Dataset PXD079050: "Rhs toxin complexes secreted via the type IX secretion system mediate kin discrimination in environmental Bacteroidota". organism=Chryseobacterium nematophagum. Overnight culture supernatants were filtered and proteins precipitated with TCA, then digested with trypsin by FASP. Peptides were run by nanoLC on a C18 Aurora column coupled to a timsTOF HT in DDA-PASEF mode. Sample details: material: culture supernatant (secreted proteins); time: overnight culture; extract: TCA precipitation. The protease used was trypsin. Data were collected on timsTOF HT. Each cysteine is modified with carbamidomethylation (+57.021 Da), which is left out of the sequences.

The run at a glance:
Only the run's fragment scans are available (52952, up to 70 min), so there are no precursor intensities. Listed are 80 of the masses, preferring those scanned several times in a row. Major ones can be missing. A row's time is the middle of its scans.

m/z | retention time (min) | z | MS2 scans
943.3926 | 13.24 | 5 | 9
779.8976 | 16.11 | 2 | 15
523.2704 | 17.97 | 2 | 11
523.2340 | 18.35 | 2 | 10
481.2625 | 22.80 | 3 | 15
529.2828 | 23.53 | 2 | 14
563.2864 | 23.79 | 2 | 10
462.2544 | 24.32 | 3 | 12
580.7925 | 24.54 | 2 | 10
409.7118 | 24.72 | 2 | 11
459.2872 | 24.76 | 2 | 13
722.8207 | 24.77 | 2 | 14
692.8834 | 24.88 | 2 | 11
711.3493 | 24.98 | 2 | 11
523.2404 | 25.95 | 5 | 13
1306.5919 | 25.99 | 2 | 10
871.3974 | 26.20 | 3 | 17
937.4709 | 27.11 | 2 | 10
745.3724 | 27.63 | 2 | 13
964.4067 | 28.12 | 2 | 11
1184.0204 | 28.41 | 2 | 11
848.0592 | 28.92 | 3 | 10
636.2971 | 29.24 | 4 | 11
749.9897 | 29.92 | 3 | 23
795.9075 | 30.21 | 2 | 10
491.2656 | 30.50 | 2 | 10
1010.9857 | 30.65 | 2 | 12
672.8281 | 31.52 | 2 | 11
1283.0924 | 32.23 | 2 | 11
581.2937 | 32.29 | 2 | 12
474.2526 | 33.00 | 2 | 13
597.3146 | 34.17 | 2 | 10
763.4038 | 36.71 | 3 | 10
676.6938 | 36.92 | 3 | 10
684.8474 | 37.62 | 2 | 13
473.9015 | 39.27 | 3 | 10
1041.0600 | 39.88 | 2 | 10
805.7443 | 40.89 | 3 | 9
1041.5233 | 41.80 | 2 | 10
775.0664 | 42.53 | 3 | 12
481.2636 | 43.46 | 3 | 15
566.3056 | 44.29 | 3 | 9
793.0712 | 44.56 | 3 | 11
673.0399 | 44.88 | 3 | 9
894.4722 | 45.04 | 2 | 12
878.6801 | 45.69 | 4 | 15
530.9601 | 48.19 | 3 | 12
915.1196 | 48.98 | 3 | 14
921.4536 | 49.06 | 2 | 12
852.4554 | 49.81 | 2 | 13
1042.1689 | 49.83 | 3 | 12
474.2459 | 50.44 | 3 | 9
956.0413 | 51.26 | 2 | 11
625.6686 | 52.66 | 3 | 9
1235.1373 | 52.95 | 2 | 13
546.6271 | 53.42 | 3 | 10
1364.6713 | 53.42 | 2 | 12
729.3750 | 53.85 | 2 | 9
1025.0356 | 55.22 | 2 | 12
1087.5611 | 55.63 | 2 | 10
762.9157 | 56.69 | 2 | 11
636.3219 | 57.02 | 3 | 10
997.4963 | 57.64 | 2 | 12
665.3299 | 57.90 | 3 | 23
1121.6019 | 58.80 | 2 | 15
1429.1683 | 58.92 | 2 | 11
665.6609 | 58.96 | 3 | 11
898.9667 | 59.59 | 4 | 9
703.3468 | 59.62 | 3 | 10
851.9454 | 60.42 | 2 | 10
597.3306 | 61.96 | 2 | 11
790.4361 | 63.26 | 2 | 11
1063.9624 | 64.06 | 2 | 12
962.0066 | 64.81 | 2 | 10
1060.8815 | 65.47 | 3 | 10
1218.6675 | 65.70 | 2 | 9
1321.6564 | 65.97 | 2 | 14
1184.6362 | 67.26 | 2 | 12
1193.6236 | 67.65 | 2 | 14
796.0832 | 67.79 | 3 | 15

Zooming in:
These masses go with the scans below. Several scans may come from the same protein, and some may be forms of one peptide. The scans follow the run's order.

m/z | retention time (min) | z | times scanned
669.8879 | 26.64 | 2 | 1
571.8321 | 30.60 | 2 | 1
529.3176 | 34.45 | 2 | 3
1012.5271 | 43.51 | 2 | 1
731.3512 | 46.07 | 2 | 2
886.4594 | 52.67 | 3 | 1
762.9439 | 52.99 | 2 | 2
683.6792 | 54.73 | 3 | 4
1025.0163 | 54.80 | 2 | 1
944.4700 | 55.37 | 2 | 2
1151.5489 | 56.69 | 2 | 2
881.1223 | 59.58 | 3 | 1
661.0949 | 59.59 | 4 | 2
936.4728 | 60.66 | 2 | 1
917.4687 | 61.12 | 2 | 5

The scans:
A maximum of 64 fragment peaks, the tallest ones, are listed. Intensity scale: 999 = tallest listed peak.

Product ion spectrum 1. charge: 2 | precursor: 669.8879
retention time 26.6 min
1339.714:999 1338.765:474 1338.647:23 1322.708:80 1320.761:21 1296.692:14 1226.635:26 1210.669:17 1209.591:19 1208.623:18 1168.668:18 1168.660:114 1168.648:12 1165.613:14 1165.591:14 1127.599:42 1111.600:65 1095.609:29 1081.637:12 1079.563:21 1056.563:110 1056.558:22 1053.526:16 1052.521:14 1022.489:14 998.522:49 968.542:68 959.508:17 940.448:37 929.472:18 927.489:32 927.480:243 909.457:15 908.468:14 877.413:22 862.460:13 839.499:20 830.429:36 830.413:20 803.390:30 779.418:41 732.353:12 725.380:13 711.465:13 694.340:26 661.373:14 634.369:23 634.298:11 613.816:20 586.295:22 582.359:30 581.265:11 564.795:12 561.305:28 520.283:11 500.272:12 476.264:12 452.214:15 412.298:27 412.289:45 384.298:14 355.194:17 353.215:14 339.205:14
Candidates, best first:
1. AVSIEEKPLQPK: 0.90
Assigned peaks: b4-H2O 353.215; y3-NH3 355.194; y8-NH3(2+) 476.264; b5 500.272; y5 582.359; y11(2+) 634.369; prec-NH3(2+) 661.373; y7 839.499; y8 968.542; y9 1081.637; b10 1095.609; y10 1168.660; prec 1338.765

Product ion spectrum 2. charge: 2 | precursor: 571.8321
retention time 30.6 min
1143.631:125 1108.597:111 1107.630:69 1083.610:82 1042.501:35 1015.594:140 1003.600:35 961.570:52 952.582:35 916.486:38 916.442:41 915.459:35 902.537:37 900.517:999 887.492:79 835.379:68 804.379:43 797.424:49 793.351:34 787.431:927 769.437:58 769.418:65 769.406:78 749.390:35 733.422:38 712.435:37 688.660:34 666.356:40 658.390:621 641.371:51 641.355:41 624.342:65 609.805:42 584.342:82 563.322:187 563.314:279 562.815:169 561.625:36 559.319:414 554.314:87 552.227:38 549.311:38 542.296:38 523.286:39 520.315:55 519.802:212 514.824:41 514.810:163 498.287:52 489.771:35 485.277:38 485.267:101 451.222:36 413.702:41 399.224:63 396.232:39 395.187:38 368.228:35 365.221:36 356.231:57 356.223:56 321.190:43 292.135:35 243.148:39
Candidates, best first:
1. NKLEVGVLDR: 0.99
Assigned peaks: b2 243.148; b6(2+) 321.190; b3 356.231; int(LEVG) 399.224; b4 485.267; y9(2+) 514.810; y5-NH3 542.296; y5 559.319; prec-H2O(2+) 562.815; prec-NH3(2+) 563.314; prec-H2O(2+) M+1 563.322; b5 584.342; b6-NH3 624.342; b6 641.355; y6 658.390; y7-H2O 769.418; y7 787.431; y8 900.517

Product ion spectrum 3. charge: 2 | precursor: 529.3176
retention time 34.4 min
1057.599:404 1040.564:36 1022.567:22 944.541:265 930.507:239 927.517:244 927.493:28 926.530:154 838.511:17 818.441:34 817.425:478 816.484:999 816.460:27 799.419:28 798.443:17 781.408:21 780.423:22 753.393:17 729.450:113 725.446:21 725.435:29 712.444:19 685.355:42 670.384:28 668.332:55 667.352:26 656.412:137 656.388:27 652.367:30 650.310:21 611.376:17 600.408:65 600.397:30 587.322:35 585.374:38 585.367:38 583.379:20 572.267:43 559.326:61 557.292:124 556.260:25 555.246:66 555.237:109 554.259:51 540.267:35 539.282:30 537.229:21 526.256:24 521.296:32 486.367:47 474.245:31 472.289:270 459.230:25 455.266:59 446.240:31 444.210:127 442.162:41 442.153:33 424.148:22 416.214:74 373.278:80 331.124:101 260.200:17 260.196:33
Candidates, best first:
1. IQSENILLK: 0.99
Assigned peaks: y2 260.196; int(SEN) 331.124; y3 373.278; int(SENI) 444.210; y4 486.367; b5-H2O 554.259; b5-NH3 555.237; b5 572.267; y5-NH3 583.379; y5 600.408; b6-NH3 668.332; b6 685.355; y6 729.450; b7-H2O 780.423; b7-NH3 781.408; b7 798.443; y7 816.484; y8-H2O 926.530; y8-NH3 927.517; y8 944.541

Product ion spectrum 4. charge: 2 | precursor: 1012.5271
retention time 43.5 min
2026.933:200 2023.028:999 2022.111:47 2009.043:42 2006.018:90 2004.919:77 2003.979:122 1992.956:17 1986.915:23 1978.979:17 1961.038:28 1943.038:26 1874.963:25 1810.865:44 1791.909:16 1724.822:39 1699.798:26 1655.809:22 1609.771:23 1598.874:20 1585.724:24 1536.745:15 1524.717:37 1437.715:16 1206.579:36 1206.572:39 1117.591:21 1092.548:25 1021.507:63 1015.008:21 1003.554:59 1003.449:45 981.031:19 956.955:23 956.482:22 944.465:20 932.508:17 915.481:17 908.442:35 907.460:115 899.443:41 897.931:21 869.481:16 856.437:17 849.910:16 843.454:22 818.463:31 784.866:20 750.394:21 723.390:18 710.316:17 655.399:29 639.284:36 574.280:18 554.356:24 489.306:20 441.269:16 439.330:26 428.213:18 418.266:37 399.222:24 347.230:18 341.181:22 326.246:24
Candidates, best first:
1. ILVLDTYNANPSSM(ox)AASLK: 0.99
Assigned peaks: b3 326.246; y3 347.230; y4 418.266; b4 439.330; y5 489.306; b5 554.356; b6 655.399; b7 818.463; y16(2+) 849.910; y17(2+) 899.443; y9 907.460; b8-NH3 915.481; b8 932.508; b9 1003.554; y10 1021.507; y11 1092.548; b10 1117.591; y12 1206.579; y15 1585.724

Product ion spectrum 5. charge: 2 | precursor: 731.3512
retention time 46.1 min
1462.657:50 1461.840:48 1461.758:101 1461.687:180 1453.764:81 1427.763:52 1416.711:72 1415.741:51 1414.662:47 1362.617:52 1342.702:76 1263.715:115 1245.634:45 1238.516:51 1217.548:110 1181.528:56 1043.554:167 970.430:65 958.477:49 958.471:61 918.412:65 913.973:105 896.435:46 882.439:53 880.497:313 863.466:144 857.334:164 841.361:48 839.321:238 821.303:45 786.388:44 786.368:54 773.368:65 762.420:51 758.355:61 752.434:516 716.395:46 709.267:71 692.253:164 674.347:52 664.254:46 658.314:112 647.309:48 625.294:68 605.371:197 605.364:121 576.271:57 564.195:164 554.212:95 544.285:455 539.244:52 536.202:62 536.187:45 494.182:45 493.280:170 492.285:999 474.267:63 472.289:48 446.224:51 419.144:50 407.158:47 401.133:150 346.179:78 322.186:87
Candidates, best first:
1. ESSDYQFIPFTK: 0.99
Assigned peaks: int(PFT) 346.179; b4-H2O 401.133; int(DYQ) 407.158; b4 419.144; y4-H2O 474.267; y4 492.285; b5-H2O 564.195; y5 605.364; y11-NH3(2+) 658.314; b6-H2O 692.253; y6 752.434; b7-H2O 839.321; b7 857.334; y7-NH3 863.466; y7 880.497; b8 970.430; y8 1043.554; y10 1245.634; prec 1461.687

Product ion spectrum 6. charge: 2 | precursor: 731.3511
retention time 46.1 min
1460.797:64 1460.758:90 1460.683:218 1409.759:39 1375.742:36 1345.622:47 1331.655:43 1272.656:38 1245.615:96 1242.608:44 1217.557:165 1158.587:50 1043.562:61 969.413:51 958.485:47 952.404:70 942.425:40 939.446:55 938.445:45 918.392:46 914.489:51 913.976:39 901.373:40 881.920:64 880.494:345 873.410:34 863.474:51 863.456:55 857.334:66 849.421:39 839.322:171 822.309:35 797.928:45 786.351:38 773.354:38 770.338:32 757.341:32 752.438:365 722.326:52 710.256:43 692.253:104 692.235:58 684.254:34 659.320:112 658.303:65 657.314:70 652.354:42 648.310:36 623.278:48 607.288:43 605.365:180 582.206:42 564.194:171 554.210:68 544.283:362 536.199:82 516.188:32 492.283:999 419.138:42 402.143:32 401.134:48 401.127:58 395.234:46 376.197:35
Same precursor as scan 5 and at about the same time. Shared peaks include scan 5's b4, b7, y4, y5, y6, y7, y8 and y10.
Candidates, best first:
1. ESSDYQFIPFTK: 0.99
Assigned peaks: y3 395.234; b4-H2O 401.127; b4 419.138; y4 492.283; a5 554.210; b5-H2O 564.194; b5 582.206; y5 605.365; b6-H2O 692.253; b6 710.256; y6 752.438; b7-H2O 839.322; b7 857.334; y7-NH3 863.474; y7 880.494; b8-H2O 952.404; y8 1043.562; y9 1158.587; y10 1245.615

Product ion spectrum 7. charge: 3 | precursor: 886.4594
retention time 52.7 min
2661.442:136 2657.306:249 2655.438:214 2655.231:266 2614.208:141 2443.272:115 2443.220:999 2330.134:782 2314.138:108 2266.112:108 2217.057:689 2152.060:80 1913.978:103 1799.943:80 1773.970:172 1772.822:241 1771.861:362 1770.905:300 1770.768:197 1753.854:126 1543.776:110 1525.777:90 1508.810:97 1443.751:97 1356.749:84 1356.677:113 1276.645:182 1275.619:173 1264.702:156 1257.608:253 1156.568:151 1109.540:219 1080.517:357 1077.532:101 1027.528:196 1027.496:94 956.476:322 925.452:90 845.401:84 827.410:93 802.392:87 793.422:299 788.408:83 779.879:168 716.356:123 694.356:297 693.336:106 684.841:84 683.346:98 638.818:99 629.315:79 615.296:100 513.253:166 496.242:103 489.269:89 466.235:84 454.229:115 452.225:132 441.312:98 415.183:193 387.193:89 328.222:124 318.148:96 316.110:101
Candidates, best first:
1. TIIIGDMLELGEESM(ox)KEHQNILK: 0.85
Assigned peaks: b3 328.222; b4 441.312; y13(2+) 779.879; y14-H2O(2+) 827.410; y18(2+) 1080.517; y20-H2O(2+) 1156.568; y16 1913.978; y19 2217.057; y20 2330.134; y21 2443.220
Apparently also in the isolation window: DLGEVTEAYVEIYNR (2+), giving b4 415.183; y3 452.225; b6 615.296; y5 694.356; y6 793.422; y7 956.476; y10 1257.608; y11 1356.677

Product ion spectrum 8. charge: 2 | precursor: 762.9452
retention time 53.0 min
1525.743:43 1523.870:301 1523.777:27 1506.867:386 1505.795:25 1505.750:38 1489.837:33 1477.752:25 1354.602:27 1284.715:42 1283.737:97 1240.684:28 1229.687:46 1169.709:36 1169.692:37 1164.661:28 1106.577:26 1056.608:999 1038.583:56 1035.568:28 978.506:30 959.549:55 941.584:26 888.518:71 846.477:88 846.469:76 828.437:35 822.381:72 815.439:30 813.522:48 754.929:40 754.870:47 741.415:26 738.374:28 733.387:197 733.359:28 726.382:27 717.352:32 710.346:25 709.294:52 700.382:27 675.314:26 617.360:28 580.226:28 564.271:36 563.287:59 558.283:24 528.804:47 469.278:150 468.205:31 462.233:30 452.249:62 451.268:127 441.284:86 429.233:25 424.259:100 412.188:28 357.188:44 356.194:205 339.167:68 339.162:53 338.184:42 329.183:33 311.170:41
Candidates, best first:
1. QINIPIIGLTGSNGK: 0.99
Assigned peaks: int(GLTG) 329.183; b3-H2O 338.184; b3-NH3 339.167; b3 356.194; a4 441.284; b4-H2O 451.268; b4-NH3 452.249; y5 462.233; b4 469.278; y11(2+) 528.804; y8 733.387; y9 846.469; y10 959.549; y11 1056.608; y12 1169.692; y13 1283.737

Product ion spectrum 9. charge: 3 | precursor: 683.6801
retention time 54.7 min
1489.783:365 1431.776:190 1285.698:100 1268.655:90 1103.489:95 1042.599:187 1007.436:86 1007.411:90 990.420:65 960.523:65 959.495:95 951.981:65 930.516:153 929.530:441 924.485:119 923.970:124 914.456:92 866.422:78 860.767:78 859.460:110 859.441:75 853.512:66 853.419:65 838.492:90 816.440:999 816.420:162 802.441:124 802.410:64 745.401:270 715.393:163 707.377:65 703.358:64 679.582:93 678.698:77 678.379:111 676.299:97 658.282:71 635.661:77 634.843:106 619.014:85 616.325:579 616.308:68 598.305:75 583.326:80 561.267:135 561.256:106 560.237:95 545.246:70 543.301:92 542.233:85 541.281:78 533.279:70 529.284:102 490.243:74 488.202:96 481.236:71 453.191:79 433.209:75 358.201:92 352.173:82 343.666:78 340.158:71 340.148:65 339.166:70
Candidates, best first:
1. MAEDLGFNEIITVGQHFK: 0.99
Assigned peaks: y6(2+) 358.201; int(DLGF) 433.209; b5-H2O 542.233; b5 560.237; y5 616.325; y11-NH3(2+) 634.843; y6 715.393; y13(2+) 745.401; y7 816.440; y15(2+) 859.441; y16(2+) 923.970; y8 929.530; y17(2+) 959.495; b9 1007.411; y9 1042.599; b10-NH3 1103.489; y11-NH3 1268.655; y11 1285.698; y13 1489.783

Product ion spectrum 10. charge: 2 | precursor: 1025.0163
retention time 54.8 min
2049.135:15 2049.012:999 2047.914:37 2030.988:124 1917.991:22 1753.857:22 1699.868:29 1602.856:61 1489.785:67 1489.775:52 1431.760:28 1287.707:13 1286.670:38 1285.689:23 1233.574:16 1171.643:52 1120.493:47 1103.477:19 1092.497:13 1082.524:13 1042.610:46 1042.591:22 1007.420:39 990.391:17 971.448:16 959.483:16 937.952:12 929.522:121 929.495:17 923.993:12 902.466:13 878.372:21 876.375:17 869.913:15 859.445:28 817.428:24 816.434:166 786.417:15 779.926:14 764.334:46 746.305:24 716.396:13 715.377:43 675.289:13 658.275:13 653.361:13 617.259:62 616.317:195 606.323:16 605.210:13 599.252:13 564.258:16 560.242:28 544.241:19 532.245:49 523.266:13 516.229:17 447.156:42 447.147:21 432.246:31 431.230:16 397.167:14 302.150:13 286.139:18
The same neutral mass as scan 9, at another charge and at about the same time. Shared peaks include scan 9's y6, y7, y8, y9, y11, y13, y15(2+) and y17(2+).
Candidates, best first:
1. MAEDLGFNEIITVGQHFK: 0.99
Assigned peaks: int(DLG) 286.139; b4 447.156; a5 532.245; b5 560.242; b6-H2O 599.252; y5 616.317; b6 617.259; y6 715.377; b7-H2O 746.305; b7 764.334; y7 816.434; y15(2+) 859.445; b16-NH3(2+) 869.913; b8 878.372; y8 929.522; y17(2+) 959.483; b9-NH3 990.391; b9 1007.420; y9 1042.610; a10 1092.497; b10-NH3 1103.477; b10 1120.493; y10 1171.643; b11 1233.574; y11 1285.689; y13 1489.785; y14 1602.856; y15-H2O 1699.868; y17 1917.991; prec 2049.012

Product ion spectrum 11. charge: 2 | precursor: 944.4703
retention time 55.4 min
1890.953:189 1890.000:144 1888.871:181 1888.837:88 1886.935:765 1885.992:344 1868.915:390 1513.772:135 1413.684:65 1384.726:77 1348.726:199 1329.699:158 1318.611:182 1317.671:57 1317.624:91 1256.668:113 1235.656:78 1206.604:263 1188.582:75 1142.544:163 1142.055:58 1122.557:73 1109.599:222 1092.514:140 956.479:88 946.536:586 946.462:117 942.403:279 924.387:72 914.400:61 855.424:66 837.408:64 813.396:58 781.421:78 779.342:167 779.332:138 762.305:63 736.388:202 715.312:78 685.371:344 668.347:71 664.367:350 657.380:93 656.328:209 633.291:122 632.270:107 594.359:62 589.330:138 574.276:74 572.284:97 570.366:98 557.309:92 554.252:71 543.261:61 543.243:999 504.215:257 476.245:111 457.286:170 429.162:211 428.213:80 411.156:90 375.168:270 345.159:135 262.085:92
Candidates, best first:
1. M(ox)NIEQFYPLFLQSNK: 0.99
Assigned peaks: b2 262.085; b3 375.168; y4 476.245; b4 504.215; y5 589.330; b5 632.270; b6-NH3 762.305; b6 779.342; b7-H2O 924.387; b7 942.403; y8 946.536; y9 1109.599; y10 1256.668; y11 1384.726; y12 1513.772

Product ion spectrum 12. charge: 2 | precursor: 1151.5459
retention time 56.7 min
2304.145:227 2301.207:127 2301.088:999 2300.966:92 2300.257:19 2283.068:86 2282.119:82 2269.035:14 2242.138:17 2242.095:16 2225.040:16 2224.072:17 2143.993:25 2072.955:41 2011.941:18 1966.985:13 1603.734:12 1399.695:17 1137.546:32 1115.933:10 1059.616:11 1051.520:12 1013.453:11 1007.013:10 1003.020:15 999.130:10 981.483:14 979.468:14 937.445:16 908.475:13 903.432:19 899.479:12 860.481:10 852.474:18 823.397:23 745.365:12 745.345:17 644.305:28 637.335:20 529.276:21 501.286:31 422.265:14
Candidates, best first:
1. GTAWLDTGTFDSLNDASEFVR: 0.90
Assigned peaks: b5 529.276; y5 637.335; b6 644.305; b7 745.345; y7 823.397; b9 903.432; y8 937.445; y10 1137.546; y18 2072.955; y19 2143.993

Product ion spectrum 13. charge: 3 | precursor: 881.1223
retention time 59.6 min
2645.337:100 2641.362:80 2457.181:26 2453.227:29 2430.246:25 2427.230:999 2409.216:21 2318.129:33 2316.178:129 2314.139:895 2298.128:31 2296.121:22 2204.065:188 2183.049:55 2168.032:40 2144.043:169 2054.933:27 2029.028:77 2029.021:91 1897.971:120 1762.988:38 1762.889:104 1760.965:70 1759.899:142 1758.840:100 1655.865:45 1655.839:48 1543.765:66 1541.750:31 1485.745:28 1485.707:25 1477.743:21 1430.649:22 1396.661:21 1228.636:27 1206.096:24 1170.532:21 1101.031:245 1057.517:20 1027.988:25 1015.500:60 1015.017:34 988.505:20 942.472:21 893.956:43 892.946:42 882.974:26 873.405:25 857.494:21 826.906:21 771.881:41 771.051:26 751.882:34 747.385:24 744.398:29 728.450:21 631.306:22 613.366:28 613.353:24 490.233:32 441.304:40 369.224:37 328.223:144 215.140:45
Compared with scan 7, the neutral mass is about 16.01 Da lighter. Recurring here: scan 7's b3 and b4. Moved by the same mass, divided by the ion's charge: that scan's y13(2+) to 771.881, y16 to 1897.971, y20 to 2314.139, y21 to 2427.230.
Candidates, best first:
1. TIIIGDMLELGEESMKEHQNILK: 0.90
Assigned peaks: b2 215.140; b3 328.223; b4 441.304; b6 613.353; b7 744.398; y13(2+) 771.881; b8 857.494; y15(2+) 892.946; y17(2+) 1015.017; y19(2+) 1101.031; y12 1485.745; y14 1655.839; y16 1897.971; y17 2029.021; y18 2144.043; y19-H2O 2183.049; y20-H2O 2296.121; y20 2314.139; y21-H2O 2409.216; y21 2427.230; prec 2641.362

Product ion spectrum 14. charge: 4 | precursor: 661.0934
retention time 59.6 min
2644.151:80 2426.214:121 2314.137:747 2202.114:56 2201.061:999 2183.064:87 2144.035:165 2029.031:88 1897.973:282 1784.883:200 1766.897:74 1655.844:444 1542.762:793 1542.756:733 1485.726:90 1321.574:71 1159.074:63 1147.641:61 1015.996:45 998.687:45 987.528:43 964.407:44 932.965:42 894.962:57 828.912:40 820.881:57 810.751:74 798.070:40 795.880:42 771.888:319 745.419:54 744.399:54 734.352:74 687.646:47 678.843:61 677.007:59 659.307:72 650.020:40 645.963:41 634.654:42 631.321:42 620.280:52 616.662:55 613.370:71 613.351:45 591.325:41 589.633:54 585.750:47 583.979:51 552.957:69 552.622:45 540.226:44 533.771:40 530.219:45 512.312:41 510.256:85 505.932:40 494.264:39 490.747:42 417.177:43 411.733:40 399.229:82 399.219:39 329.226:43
The same neutral mass as scan 13, in a different charge state and at about the same time. Recurring here: scan 13's b7, y12, y13(2+), y14, y16, y17, y18 and y20.
Candidates, best first:
1. TIIIGDMLELGEESMKEHQNILK: 0.90
Assigned peaks: int(IGDM) 417.177; y14(3+) 552.622; y14(3+) M+1 552.957; b6 613.351; y17(3+) 677.007; y11(2+) 678.843; y19(3+) 734.352; b7 744.399; y13(2+) 771.888; y12 1485.726; y13 1542.756; y14 1655.844; y15-H2O 1766.897; y15 1784.883; y16 1897.973; y17 2029.031; y18 2144.035; y19-H2O 2183.064; y19 2201.061; y20 2314.137

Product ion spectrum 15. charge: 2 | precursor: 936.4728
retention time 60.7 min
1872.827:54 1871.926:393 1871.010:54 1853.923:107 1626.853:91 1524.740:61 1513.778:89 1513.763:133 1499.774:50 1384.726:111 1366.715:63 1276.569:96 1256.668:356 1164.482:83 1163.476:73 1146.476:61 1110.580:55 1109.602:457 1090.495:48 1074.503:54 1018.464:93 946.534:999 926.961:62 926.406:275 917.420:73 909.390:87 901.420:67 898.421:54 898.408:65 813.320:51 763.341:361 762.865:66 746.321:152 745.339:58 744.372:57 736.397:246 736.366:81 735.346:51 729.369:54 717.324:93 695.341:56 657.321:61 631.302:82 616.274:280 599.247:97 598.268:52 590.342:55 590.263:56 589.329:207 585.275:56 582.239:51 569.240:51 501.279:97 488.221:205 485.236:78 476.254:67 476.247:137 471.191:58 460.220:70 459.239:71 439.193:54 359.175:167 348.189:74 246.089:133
Relative to scan 11, the neutral mass is about 15.99 Da lighter. Recurring here: scan 11's y4, y5, y8, y9, y10, y11 and y12. Shifted by that mass: scan 11's b2 to 246.089, b3 to 359.175, b4 to 488.221, b5 to 616.274, b6 to 763.341.
Candidates, best first:
1. MNIEQFYPLFLQSNK: 0.99
Assigned peaks: b2 246.089; y3 348.189; b3 359.175; a4 460.220; b4-NH3 471.191; y4 476.247; int(NIEQ) 485.236; b4 488.221; y5 589.329; b5-H2O 598.268; b5-NH3 599.247; b5 616.274; a6 735.346; y6 736.397; b6-H2O 745.339; b6-NH3 746.321; b6 763.341; a7 898.408; b7-NH3 909.390; b7 926.406; y8 946.534; y9 1109.602; y10 1256.668; y11-H2O 1366.715; y11 1384.726; y12 1513.763; b12 1524.740; y13 1626.853; prec 1871.926

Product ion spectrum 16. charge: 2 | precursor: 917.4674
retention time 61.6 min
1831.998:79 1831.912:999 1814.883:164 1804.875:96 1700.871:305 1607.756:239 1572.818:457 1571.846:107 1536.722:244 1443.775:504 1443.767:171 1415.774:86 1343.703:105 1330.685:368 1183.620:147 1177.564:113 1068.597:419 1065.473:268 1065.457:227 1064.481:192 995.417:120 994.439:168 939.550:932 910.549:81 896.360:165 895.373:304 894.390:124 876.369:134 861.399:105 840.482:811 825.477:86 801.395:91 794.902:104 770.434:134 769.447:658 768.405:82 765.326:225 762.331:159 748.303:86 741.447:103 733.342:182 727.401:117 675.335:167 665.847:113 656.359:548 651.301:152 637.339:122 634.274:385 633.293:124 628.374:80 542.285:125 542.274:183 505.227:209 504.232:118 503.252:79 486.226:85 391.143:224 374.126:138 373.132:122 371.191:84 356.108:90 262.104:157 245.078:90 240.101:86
Candidates, best first: no peptide assigned

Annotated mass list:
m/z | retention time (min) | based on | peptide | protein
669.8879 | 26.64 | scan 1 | AVSIEEKPLQPK | rfbA
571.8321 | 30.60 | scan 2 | NKLEVGVLDR | rfbA
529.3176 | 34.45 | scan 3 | IQSENILLK | murF
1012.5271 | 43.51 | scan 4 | ILVLDTYNANPSSM(ox)AASLK | murF
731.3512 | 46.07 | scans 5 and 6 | ESSDYQFIPFTK | murF
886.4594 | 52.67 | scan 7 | TIIIGDMLELGEESM(ox)KEHQNILK | murF
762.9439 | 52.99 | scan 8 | QINIPIIGLTGSNGK | murF
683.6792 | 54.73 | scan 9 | MAEDLGFNEIITVGQHFK | murF
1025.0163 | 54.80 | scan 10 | MAEDLGFNEIITVGQHFK | murF
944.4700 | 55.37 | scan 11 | M(ox)NIEQFYPLFLQSNK | murF
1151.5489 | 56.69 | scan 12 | GTAWLDTGTFDSLNDASEFVR | rfbA
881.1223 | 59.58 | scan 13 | TIIIGDMLELGEESMKEHQNILK | murF
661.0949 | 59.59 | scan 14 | TIIIGDMLELGEESMKEHQNILK | murF
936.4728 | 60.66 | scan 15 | MNIEQFYPLFLQSNK | murF
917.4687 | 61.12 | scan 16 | unassigned | -

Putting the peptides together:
- Scans 1, 2 and 12: 3 peptides of Glucose-1-phosphate thymidylyltransferase (rfbA, A0A3M7LE89). These scans cover residues 153-164 and 207-237 of its 287 residues.
- Scans 3, 4, 5, 6, 7, 8, 9, 10, 11, 13, 14 and 15: 7 peptides of UDP-N-acetylmuramoyl-tripeptide--D-alanyl-D-alanine ligase (murF, A0A3M7LBW2). These scans cover residues 1-15, 88-102, 232-243, 309-327, 337-377 and 401-409 of its 423 residues.